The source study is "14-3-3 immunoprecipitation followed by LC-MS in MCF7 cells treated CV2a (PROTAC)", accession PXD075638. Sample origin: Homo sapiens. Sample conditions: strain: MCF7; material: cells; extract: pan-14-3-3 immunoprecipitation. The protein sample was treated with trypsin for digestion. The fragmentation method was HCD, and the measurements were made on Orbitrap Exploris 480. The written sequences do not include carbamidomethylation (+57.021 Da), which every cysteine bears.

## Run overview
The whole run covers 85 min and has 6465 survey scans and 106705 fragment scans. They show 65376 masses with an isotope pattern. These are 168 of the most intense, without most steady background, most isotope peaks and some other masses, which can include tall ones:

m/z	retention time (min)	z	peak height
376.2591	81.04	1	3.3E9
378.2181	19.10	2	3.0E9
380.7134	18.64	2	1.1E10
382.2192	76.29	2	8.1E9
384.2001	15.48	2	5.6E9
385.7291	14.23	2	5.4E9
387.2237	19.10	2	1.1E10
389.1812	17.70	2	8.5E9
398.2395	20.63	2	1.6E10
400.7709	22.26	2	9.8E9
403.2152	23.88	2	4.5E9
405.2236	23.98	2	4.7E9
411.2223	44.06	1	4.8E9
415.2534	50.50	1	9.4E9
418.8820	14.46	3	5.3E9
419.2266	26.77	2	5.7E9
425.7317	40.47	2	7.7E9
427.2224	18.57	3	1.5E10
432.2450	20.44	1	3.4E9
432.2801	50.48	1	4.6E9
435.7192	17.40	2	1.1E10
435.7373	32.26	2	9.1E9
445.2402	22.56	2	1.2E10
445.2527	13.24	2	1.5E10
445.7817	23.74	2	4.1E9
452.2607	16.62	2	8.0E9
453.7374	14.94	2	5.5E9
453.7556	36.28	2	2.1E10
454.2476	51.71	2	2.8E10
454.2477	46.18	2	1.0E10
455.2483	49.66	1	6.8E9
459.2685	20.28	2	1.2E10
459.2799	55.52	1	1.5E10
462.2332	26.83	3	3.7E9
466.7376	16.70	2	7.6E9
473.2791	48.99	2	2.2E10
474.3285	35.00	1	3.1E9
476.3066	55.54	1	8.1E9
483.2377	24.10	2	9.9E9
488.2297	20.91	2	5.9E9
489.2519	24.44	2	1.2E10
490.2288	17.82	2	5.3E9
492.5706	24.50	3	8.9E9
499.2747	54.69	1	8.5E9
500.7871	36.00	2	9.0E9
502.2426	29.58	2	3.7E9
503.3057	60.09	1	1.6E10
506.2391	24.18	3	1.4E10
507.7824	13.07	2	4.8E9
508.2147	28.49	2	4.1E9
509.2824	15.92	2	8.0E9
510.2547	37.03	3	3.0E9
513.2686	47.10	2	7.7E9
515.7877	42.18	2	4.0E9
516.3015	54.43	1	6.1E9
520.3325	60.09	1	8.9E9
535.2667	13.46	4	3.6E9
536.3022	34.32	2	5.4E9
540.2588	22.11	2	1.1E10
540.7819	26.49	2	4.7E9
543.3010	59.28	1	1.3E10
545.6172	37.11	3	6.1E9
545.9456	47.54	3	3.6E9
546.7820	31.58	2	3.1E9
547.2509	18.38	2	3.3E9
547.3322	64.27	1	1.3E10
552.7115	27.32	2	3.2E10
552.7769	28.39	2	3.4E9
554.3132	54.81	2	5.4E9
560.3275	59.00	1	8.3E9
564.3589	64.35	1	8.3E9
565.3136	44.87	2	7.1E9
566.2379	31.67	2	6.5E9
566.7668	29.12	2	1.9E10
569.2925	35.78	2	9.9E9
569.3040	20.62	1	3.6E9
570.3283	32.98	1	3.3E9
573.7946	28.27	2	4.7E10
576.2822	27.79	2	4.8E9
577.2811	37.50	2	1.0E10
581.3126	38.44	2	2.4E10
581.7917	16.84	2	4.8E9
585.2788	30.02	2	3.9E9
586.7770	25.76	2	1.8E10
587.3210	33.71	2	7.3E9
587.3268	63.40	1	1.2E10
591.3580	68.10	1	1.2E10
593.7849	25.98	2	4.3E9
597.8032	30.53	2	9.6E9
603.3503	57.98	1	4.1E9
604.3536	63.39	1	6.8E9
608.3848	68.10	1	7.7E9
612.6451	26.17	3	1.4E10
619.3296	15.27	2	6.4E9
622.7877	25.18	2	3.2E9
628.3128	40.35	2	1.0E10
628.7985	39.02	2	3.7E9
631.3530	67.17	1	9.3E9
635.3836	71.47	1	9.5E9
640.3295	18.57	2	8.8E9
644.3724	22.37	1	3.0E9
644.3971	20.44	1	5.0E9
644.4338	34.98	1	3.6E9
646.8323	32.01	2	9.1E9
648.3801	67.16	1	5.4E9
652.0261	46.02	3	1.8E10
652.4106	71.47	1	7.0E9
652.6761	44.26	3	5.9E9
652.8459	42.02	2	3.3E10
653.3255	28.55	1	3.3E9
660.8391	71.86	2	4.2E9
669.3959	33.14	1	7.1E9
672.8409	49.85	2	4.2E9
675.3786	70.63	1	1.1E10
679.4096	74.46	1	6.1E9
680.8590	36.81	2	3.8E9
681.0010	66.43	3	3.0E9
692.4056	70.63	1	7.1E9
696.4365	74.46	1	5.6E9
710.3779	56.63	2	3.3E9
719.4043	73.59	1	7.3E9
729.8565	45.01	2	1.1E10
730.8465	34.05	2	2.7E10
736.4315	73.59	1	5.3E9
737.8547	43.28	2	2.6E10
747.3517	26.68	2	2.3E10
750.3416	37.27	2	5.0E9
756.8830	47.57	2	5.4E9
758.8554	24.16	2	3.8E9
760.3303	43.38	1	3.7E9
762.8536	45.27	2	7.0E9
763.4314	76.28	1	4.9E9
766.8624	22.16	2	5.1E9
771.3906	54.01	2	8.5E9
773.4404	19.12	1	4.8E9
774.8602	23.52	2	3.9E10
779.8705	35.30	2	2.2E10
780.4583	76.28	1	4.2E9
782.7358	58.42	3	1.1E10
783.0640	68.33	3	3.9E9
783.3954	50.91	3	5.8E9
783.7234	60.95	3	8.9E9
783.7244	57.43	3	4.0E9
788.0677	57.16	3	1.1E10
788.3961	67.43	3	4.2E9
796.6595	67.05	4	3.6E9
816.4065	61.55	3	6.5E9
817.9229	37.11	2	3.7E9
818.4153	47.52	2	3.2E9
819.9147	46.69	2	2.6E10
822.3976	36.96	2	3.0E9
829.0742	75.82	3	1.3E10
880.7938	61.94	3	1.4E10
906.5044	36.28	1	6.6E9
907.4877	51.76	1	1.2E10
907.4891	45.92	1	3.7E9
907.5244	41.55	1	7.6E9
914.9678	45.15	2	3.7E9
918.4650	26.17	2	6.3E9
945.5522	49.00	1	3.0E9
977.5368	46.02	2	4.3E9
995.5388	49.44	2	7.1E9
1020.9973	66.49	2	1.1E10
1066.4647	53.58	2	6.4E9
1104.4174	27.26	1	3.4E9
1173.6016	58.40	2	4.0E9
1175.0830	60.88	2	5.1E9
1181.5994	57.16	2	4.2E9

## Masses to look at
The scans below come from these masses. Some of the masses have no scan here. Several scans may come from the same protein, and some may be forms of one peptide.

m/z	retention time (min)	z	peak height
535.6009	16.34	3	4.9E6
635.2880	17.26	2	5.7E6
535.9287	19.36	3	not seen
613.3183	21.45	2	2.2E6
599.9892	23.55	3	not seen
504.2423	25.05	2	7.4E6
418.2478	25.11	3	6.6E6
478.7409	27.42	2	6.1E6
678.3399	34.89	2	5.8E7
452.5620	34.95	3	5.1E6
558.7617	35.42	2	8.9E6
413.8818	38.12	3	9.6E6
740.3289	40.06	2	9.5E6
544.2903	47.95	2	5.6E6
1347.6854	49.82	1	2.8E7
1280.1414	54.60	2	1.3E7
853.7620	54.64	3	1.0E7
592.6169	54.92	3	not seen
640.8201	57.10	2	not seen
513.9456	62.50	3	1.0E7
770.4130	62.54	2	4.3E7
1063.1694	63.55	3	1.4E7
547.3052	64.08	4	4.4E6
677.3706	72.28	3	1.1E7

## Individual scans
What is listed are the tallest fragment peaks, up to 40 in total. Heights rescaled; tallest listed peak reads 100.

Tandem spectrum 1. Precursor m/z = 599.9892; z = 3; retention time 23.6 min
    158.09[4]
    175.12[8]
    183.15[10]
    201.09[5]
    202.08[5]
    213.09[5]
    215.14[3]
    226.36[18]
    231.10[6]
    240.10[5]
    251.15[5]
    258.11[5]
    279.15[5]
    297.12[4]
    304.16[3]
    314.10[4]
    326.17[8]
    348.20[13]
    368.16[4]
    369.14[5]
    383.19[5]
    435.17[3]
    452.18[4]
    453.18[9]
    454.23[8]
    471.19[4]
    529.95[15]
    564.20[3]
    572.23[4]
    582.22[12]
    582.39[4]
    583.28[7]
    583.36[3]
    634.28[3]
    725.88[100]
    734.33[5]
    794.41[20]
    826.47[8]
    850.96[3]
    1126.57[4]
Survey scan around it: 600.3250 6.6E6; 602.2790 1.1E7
Rank 1: PLHPARPGCVAELQPR
Confidence: very likely, 90%
From: Taperin (TPRN, Q4KMQ1)
Identified fragments:
158.09 y1-NH3
175.12 y1
183.15 a2
201.09 int AE
251.15 int LH
348.20 b3
529.95 y14+++
725.88 y13++
794.41 y14++
826.47 b8
850.96 y15++
1126.57 y10

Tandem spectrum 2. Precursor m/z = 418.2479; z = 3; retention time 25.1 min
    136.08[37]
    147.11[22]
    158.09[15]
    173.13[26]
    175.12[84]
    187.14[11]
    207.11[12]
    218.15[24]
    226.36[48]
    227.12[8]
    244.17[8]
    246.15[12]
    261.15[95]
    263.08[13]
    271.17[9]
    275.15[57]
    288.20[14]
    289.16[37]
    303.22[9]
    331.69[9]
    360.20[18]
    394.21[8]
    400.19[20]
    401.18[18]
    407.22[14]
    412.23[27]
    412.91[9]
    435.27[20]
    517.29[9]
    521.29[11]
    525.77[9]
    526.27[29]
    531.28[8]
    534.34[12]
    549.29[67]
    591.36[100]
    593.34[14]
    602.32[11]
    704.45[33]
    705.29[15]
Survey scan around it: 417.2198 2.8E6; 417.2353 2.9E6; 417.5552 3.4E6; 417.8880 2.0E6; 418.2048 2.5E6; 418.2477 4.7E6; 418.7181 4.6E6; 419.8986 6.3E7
Rank 1: SRPAHLGVFLR
Confidence: near certain, 99%
From: Rho guanine nucleotide exchange factor 11 (ARHGEF11, O15085)
Identified fragments:
158.09 y1-NH3
175.12 y1
227.12 b2-NH3
275.15 b5++
288.20 y2
331.69 b6++
360.20 b7++
412.23 b4
435.27 y3
521.29 a5
531.28 b5-H2O
534.34 y4
549.29 b5
591.36 y5
704.45 y6

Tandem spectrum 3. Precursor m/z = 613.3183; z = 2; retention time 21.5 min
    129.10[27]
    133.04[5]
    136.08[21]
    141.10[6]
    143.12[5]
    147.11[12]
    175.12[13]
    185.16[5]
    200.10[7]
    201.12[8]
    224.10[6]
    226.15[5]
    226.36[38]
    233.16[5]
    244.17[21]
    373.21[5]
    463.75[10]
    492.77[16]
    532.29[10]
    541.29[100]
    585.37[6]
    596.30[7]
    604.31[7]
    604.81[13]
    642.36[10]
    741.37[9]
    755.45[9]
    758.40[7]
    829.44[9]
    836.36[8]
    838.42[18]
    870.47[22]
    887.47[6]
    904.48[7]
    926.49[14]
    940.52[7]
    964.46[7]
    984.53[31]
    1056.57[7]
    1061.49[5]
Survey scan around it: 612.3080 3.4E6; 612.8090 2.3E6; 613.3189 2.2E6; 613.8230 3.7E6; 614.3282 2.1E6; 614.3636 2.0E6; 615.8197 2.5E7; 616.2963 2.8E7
Rank 1: GSPPGSGQWKPK
Confidence: very likely, 90%
From: Taperin (TPRN, Q4KMQ1)
Identified fragments:
129.10 y1-H2O
147.11 y1
224.10 b3-H2O
226.15 y2-H2O
244.17 y2
492.77 y9++
532.29 y10-H2O++
541.29 y10++
604.31 precursor-H2O++
604.81 precursor-NH3++
887.47 y8
964.46 b10-H2O
984.53 y9

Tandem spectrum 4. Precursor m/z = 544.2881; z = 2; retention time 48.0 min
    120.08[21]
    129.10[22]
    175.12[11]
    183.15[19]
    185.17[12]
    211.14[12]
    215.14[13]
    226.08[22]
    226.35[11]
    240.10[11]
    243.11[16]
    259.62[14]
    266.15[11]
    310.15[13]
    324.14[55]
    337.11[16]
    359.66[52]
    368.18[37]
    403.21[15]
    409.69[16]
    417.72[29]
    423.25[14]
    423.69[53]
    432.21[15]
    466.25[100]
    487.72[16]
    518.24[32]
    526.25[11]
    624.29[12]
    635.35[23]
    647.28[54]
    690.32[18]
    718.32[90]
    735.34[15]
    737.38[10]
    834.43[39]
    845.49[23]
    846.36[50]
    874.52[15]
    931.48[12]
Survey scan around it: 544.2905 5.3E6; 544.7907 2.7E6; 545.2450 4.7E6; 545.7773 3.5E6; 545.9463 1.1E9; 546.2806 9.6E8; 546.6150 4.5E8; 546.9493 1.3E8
Rank 1: GVPPLFCAAR
Confidence: near certain, 99%
From: Protein TANC1 (TANC1, Q9C0D5)
Identified fragments:
120.08 imm. F
129.10 a2
175.12 y1
417.72 y7++
466.25 y8++
624.29 y5
737.38 y6
834.43 y7
931.48 y8

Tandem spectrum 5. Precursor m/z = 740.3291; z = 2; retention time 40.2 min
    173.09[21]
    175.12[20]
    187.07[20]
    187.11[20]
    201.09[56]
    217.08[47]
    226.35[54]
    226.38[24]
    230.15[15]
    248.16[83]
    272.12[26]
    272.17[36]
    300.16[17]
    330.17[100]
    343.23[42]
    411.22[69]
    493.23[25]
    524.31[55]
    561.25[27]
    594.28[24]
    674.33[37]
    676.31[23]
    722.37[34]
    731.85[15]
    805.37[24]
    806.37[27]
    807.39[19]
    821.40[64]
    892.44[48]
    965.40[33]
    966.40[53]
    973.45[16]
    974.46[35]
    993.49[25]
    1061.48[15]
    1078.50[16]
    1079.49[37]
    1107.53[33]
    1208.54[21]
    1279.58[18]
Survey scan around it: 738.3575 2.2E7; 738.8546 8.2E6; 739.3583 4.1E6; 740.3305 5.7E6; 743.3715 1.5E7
Rank 1: ADGENTAFLCEPR
Confidence: near certain, 99%
From: Protein TANC1 (TANC1, Q9C0D5)
Identified fragments:
175.12 y1
187.07 b2
272.17 y2
561.25 y4
674.33 y5
821.40 y6
892.44 y7
993.49 y8
1107.53 y9

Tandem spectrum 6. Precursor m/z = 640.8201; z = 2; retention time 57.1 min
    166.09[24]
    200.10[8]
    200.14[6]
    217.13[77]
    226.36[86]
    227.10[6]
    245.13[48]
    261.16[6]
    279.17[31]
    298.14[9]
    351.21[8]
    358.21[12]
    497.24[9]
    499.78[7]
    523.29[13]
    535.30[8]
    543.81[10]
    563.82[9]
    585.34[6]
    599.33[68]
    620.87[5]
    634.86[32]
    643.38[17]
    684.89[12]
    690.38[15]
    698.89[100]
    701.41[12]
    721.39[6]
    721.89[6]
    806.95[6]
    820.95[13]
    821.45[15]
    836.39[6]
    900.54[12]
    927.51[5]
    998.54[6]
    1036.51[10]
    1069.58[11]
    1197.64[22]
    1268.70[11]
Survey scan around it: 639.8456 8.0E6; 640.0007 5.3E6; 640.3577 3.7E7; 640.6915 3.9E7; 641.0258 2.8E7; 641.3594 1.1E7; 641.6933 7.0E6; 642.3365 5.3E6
Rank 1: FPSLSESLMNR
Confidence: toss-up, 60%
Competing matches: other - toss-up, 40%
From: Rho guanine nucleotide exchange factor 11 (ARHGEF11, O15085), if the peptide is right
Identified fragments:
217.13 a2
245.13 b2
836.39 y7
1036.51 y9

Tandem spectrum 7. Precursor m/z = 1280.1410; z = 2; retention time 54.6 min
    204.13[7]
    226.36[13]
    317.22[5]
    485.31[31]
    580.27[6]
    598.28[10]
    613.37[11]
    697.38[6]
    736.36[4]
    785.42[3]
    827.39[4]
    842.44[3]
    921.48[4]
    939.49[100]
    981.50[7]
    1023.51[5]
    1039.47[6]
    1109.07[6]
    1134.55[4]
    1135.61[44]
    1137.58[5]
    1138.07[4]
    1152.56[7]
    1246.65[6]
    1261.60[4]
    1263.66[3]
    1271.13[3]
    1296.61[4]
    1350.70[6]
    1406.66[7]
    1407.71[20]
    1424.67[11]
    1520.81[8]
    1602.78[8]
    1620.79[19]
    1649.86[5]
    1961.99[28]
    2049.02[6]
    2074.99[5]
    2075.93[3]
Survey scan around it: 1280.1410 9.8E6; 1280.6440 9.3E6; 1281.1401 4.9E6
Rank 1: GDLGPASPSQELGSQPVPGGDGAPALGK
Confidence: near certain, 99%
From: Taperin (TPRN, Q4KMQ1)
Identified fragments:
204.13 y2
317.22 y3
485.31 y5
580.27 b7-H2O
598.28 b7
613.37 y7
785.42 y9
842.44 y10
921.48 y11-H2O
939.49 y11
981.50 y21++
1039.47 b11
1109.07 y24++
1134.55 b12-H2O
1135.61 y13
1137.58 y25++
1152.56 b12
1246.65 y14-NH3
1263.66 y14
1271.13 precursor-H2O++
1296.61 b14
1350.70 y15
1406.66 b15-H2O
1407.71 y16
1424.67 b15
1520.81 y17
1602.78 b17-H2O
1620.79 b17
1649.86 y18
1961.99 y21
2049.02 y22
2074.99 b23

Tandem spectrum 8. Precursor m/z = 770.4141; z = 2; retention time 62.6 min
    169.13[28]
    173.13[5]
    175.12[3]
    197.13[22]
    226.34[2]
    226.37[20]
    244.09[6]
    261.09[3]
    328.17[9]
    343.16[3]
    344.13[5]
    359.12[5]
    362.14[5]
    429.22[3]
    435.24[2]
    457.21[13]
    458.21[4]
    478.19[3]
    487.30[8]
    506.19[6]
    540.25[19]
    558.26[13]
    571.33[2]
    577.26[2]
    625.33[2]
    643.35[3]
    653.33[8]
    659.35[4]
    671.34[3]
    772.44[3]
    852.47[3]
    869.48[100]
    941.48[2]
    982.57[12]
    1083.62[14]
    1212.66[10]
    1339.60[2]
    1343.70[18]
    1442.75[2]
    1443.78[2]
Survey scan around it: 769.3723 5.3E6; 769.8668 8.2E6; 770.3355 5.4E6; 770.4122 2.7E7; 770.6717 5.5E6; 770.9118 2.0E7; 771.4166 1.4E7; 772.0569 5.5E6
Rank 1: PVMETIPLGDLQAR
Confidence: near certain, 99%
From: Taperin (TPRN, Q4KMQ1)
Identified fragments:
169.13 a2
175.12 y1
197.13 b2
261.09 int ME
328.17 b3
429.22 a4
435.24 y8++
457.21 b4
487.30 y4
540.25 b5-H2O
558.26 b5
643.35 a6
653.33 b6-H2O
659.35 y6
671.34 b6
772.44 y7
852.47 y8-NH3
869.48 y8
982.57 y9
1083.62 y10
1212.66 y11
1343.70 y12

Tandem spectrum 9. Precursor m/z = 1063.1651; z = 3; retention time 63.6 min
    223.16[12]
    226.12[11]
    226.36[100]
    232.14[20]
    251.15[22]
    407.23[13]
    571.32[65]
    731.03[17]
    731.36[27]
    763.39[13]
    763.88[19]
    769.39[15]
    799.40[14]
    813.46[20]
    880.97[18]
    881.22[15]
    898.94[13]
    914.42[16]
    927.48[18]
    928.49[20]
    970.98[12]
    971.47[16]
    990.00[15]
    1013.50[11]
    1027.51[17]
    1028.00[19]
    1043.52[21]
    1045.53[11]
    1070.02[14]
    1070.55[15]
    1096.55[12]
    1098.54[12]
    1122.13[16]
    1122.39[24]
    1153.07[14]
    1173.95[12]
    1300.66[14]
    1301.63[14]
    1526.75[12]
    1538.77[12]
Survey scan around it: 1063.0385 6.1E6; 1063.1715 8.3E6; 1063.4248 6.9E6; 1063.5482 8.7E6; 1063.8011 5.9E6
Rank 1: unknown

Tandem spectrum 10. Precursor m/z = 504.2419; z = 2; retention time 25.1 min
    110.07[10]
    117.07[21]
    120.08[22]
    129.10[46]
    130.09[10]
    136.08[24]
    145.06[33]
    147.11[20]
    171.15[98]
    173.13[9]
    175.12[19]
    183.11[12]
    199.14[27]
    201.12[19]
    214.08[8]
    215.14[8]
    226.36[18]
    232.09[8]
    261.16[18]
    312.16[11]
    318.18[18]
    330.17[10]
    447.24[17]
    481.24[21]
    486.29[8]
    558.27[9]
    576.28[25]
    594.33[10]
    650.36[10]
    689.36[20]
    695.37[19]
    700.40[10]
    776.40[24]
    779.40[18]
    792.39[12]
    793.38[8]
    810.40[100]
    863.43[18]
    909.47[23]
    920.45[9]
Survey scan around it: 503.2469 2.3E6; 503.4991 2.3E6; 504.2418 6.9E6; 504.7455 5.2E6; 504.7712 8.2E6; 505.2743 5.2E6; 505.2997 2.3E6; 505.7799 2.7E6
Rank 1: SGSSLEWNK
Confidence: near certain, 99%
From: Protein TANC1 (TANC1, Q9C0D5)
Identified fragments:
117.07 a2
129.10 y1-H2O
130.09 y1-NH3
145.06 b2
147.11 y1
214.08 b3-H2O
232.09 b3
261.16 y2
312.16 int SLE-H2O
330.17 int SLE
447.24 y3
558.27 y4-H2O
576.28 y4
689.36 y5
776.40 y6
863.43 y7
920.45 y8

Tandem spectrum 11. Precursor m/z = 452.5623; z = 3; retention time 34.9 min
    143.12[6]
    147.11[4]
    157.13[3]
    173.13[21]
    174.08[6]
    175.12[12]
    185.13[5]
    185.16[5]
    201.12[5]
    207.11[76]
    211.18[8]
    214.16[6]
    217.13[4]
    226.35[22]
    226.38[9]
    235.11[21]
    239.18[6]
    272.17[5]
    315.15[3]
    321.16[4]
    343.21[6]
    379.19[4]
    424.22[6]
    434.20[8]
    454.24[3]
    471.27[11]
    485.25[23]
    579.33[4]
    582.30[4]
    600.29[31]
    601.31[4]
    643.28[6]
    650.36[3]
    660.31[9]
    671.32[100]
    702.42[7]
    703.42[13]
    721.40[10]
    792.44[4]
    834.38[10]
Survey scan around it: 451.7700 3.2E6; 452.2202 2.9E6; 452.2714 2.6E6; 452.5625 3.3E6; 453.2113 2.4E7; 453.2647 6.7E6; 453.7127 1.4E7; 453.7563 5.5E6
Rank 1: WQEQALEQAPR
Confidence: very likely, 90%
From: Taperin (TPRN, Q4KMQ1)
Identified fragments:
175.12 y1
272.17 y2
315.15 b2
343.21 y3
454.24 y4-NH3
471.27 y4
582.30 y5-H2O
643.28 b5

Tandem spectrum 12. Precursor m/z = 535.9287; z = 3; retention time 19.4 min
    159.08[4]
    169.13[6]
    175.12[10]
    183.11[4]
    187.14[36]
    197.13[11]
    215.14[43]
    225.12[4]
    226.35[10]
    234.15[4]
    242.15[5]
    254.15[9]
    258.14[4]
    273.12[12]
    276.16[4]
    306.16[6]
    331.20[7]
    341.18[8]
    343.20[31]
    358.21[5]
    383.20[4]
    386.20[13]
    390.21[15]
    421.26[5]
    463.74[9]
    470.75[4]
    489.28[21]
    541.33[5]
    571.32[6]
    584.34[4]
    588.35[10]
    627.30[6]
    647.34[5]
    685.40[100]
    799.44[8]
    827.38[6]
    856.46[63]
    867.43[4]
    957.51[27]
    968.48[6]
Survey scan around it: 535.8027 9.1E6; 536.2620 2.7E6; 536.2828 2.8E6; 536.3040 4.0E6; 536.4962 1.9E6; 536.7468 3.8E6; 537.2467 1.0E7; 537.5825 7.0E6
Rank 1: LQCGEN[Deamidated]GPAHPLPSK
Confidence: toss-up, 45%
Competing matches: other - toss-up, 55%
From: Protein TANC1 (TANC1, Q9C0D5), if the peptide is right
Identified fragments:
225.12 b2-NH3
234.15 y2
242.15 b2
331.20 y3
541.33 y5

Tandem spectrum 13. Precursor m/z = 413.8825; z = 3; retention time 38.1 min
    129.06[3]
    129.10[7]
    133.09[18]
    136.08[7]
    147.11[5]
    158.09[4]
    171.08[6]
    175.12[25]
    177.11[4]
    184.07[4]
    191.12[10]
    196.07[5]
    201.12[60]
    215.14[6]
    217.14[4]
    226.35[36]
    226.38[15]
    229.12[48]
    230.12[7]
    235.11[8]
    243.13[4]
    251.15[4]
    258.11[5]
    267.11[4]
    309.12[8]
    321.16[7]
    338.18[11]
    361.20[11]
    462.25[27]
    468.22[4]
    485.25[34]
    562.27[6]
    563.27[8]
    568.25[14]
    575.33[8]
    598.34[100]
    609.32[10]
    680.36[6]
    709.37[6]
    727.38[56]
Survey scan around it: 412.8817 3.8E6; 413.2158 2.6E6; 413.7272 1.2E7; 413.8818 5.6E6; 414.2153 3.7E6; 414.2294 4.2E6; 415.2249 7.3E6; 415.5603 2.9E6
Rank 1: MIHEGPLTWR
Confidence: near certain, 99%
From: Rho guanine nucleotide exchange factor 11 (ARHGEF11, O15085)
Identified fragments:
158.09 y1-NH3
175.12 y1
217.14 a2
361.20 y2
462.25 y3
568.25 b5
575.33 y4

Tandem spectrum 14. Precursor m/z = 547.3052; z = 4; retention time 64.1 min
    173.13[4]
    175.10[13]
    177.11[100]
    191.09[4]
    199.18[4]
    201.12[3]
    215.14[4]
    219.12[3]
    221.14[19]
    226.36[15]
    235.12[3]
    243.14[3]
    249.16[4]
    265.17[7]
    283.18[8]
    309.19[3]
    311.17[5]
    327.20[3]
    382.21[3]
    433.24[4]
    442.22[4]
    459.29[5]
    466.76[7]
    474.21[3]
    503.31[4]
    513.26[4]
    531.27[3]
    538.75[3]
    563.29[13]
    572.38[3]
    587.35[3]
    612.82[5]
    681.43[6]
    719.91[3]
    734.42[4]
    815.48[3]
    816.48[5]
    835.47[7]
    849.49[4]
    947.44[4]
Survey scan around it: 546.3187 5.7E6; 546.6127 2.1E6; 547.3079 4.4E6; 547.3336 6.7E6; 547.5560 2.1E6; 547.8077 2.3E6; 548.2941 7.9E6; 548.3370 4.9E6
Rank 1: RYPTVHEIEVIGGYLALQK
Confidence: very likely, 90%
From: Taperin (TPRN, Q4KMQ1)
Identified fragments:
442.22 b7++
459.29 y4
563.29 b9++
572.38 y5
612.82 b10++
849.49 y8

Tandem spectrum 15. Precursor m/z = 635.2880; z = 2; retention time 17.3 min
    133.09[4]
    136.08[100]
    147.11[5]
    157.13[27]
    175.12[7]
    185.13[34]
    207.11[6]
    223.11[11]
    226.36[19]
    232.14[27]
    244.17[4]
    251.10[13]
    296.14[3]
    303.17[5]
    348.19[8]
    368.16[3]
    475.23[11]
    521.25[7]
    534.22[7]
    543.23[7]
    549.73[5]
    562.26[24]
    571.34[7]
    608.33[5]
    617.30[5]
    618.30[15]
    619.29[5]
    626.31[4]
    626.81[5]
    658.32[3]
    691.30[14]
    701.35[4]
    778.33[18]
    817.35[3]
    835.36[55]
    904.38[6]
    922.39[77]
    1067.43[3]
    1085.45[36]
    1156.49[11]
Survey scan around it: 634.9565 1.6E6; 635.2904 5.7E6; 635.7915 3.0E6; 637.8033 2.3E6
Rank 1: LAYSGSESGADGR
Confidence: near certain, 99%
From: Uncharacterized protein KIAA0930 (KIAA0930, Q6ICG6)
Identified fragments:
136.08 imm. Y
157.13 a2
175.12 y1
185.13 b2
223.11 int YS-CO
232.14 y2
251.10 int YS
348.19 b3
475.23 y5
534.22 y11-H2O++
543.23 y11++
562.26 y6
691.30 y7
778.33 y8
817.35 y9-H2O
835.36 y9
904.38 y10-H2O
922.39 y10
1067.43 y11-H2O
1085.45 y11
1156.49 y12

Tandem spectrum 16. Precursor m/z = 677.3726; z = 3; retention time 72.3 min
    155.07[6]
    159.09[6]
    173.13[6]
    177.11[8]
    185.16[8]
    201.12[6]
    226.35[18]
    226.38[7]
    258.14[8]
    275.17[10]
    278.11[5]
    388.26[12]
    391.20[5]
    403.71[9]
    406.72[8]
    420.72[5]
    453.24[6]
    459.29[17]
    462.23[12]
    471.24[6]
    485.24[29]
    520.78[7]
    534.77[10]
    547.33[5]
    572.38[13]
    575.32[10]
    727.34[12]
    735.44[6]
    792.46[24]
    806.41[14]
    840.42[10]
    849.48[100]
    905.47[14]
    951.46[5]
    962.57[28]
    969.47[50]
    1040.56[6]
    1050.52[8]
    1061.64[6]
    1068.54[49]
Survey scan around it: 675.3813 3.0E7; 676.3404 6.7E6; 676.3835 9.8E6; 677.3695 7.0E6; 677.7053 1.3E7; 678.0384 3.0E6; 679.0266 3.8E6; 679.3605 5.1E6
Relative to scan 14, the neutral mass is about 156.10 Da lighter. Shared peaks include that scan's y4, y5 and y8. Moved by the same mass, divided by the ion's charge: that scan's b9++ to 485.24 (b8++ here), b10++ to 534.77 (b9++ here).
Rank 1: YPTVHEIEVIGGYLALQK
Confidence: near certain, 99%
From: Taperin (TPRN, Q4KMQ1)
Identified fragments:
173.13 int TV-CO
201.12 int TV
258.14 y2-NH3
275.17 y2
278.11 int GGY
388.26 y3
391.20 int IGGY
420.72 b7++
459.29 y4
471.24 int EIEV
485.24 b8++
534.77 b9++
572.38 y5
727.34 b6
735.44 y6
792.46 y7
840.42 b7
849.48 y8
951.46 b8-H2O
962.57 y9
969.47 b8
1050.52 b9-H2O
1061.64 y10
1068.54 b9

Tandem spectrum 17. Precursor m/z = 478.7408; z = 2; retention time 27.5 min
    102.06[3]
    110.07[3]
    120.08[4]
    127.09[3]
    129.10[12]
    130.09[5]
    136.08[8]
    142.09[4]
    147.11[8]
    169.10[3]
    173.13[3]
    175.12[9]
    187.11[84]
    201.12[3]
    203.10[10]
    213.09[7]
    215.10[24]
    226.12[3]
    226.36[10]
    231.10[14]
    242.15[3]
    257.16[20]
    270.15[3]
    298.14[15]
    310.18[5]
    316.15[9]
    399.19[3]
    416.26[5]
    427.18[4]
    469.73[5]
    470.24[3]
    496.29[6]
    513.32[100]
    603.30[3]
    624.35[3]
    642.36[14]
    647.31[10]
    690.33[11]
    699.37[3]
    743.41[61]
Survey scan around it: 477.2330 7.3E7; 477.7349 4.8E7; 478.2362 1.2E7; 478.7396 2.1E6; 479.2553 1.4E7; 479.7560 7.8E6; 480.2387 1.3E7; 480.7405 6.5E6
Rank 1: YSEGIPYK
Confidence: toss-up, 55%
Competing matches: other - toss-up, 45%
From: BCLAF1 and THRAP3 family member 3 (BCLAF3, A2AJT9), if the peptide is right
Identified fragments:
102.06 imm. E
129.10 y1-H2O
130.09 y1-NH3
136.08 imm. Y
147.11 y1
310.18 y2
469.73 precursor-H2O++
647.31 b6

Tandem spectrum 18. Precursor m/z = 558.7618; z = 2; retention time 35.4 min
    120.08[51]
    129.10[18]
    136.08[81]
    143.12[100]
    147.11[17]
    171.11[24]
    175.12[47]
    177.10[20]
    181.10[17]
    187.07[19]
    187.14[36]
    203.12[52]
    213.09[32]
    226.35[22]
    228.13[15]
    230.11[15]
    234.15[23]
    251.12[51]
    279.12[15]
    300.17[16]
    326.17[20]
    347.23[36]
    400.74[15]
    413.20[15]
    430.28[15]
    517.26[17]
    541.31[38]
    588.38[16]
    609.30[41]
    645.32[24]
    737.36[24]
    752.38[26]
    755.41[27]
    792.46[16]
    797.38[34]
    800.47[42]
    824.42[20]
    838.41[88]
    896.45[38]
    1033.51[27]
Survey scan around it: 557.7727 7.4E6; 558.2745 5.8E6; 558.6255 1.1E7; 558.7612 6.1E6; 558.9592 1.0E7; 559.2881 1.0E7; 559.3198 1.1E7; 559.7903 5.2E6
Rank 1: FMTQSAFER
Confidence: near certain, 99%
From: Protein TANC1 (TANC1, Q9C0D5)
Identified fragments:
120.08 imm. F
175.12 y1
251.12 a2
279.12 b2
609.30 y5
737.36 y6
838.41 y7

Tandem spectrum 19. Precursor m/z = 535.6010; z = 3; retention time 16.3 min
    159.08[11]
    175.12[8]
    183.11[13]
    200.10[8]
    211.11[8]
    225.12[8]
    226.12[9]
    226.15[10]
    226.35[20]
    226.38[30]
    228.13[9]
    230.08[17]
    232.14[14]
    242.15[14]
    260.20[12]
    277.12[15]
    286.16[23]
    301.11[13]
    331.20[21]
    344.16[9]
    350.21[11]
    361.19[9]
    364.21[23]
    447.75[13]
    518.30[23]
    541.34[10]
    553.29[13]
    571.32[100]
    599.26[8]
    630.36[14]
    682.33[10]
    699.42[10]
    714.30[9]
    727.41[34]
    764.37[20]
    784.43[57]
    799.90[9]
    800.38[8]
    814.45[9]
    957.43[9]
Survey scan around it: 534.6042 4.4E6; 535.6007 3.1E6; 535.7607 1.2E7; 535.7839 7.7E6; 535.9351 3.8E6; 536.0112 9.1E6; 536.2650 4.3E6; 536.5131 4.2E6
Rank 1: LQCGENGPAHPLPSK
Confidence: toss-up, 60%
Competing matches: other - toss-up, 40%
From: Protein TANC1 (TANC1, Q9C0D5), if the peptide is right
Identified fragments:
225.12 b2-NH3
242.15 b2
331.20 y3
541.34 y5
682.33 y13++
Probable co-eluting peptide: ASQGPPSAISR (2+), giving b2 159.08, y1 175.12, b4 344.16, y6 630.36, y7 727.41, y8 784.43

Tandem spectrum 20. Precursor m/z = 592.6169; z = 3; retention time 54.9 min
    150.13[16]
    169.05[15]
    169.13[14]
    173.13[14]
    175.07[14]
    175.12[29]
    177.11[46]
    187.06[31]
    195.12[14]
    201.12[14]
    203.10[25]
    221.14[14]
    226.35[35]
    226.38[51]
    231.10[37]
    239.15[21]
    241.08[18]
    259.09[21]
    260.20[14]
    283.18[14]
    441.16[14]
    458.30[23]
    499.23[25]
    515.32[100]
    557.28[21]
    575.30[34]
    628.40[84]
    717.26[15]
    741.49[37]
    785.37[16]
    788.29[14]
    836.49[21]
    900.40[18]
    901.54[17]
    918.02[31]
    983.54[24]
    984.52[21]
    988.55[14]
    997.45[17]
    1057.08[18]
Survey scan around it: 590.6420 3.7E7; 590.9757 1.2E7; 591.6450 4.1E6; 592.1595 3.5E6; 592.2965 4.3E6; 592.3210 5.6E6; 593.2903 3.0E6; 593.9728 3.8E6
Rank 1: EAEEEEASCLLGPTLK
Confidence: very likely, 90%
From: Taperin (TPRN, Q4KMQ1)
Identified fragments:
221.14 y4-NH3++
260.20 y2
441.16 b4-H2O
458.30 y4
515.32 y5
628.40 y6
717.26 b6
741.49 y7
788.29 b7
988.55 y9

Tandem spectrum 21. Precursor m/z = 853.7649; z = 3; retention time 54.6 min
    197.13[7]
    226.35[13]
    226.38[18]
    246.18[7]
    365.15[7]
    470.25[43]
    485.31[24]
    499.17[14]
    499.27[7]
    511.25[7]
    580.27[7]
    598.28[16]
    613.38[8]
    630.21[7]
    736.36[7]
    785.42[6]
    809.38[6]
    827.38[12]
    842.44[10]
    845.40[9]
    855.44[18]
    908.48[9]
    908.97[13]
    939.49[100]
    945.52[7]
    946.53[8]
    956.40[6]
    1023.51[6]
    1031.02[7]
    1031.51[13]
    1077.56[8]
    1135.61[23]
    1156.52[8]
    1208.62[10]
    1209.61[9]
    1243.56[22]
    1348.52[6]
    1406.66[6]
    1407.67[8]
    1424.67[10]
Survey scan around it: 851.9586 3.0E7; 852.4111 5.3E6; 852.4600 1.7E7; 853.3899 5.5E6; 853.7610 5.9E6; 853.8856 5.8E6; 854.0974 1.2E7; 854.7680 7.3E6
Same neutral mass as scan 7, at another charge and at about the same time. The peaks in common include scan 7's b7, b15, y5, y9, y10, y11 and y13.
Rank 1: GDLGPASPSQELGSQPVPGGDGAPALGK
Confidence: very likely, 90%
From: Taperin (TPRN, Q4KMQ1)
Identified fragments:
197.13 int PV
470.25 y11++
485.31 y5
511.25 b6
580.27 b7-H2O
598.28 b7
785.42 y9
842.44 y10
939.49 y11
1135.61 y13
1406.66 b15-H2O
1407.67 b15-H2O 13C
1424.67 b15
Probable co-eluting peptide: YSNVSSIEDSFAMEK (2+), giving b3 365.15, y8 956.40, y10 1156.52, y11 1243.56

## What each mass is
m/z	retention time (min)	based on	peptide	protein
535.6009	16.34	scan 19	LQCGENGPAHPLPSK (uncertain)	TANC1, if the peptide is right
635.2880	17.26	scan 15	LAYSGSESGADGR	KIAA0930
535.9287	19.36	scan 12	LQCGEN[Deamidated]GPAHPLPSK (only a guess)	TANC1, if the peptide is right
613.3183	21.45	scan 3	GSPPGSGQWKPK	TPRN
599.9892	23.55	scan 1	PLHPARPGCVAELQPR	TPRN
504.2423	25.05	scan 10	SGSSLEWNK	TANC1
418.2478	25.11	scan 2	SRPAHLGVFLR	ARHGEF11
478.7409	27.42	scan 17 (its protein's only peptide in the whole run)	YSEGIPYK (uncertain)	BCLAF3, if the peptide is right (rests on one peptide)
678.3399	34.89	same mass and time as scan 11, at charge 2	WQEQALEQAPR	TPRN
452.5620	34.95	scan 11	WQEQALEQAPR	TPRN
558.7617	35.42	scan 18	FMTQSAFER	TANC1
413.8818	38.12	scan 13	MIHEGPLTWR	ARHGEF11
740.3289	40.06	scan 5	ADGENTAFLCEPR	TANC1
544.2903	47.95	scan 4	GVPPLFCAAR	TANC1
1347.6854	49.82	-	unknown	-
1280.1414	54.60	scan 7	GDLGPASPSQELGSQPVPGGDGAPALGK	TPRN
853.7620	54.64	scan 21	GDLGPASPSQELGSQPVPGGDGAPALGK	TPRN
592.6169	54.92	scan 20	EAEEEEASCLLGPTLK	TPRN
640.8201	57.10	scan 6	FPSLSESLMNR (uncertain)	ARHGEF11, if the peptide is right
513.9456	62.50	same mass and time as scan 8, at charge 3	PVMETIPLGDLQAR	TPRN
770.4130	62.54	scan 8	PVMETIPLGDLQAR	TPRN
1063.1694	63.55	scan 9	unknown	-
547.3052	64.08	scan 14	RYPTVHEIEVIGGYLALQK	TPRN
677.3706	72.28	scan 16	YPTVHEIEVIGGYLALQK	TPRN

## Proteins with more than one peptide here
- Scans 1, 3, 7, 8, 11, 14, 16, 20 and 21: 8 peptides of Taperin (TPRN, Q4KMQ1). These scans cover residues 240-251, 305-318, 356-383, 481-496, 528-543, 545-563 and 671-681 of its 711 residues.
- Scans 2 and 13: 2 peptides of Rho guanine nucleotide exchange factor 11 (ARHGEF11, O15085). These scans cover residues 319-329 and 966-975 of its 1522 residues. Scan 6 may belong here too.
- Scans 4, 5, 10 and 18: 4 peptides of Protein TANC1 (TANC1, Q9C0D5). These scans cover residues 240-248, 745-753, 825-837 and 1112-1121 of its 1861 residues. Scans 12 and 19 may belong here too.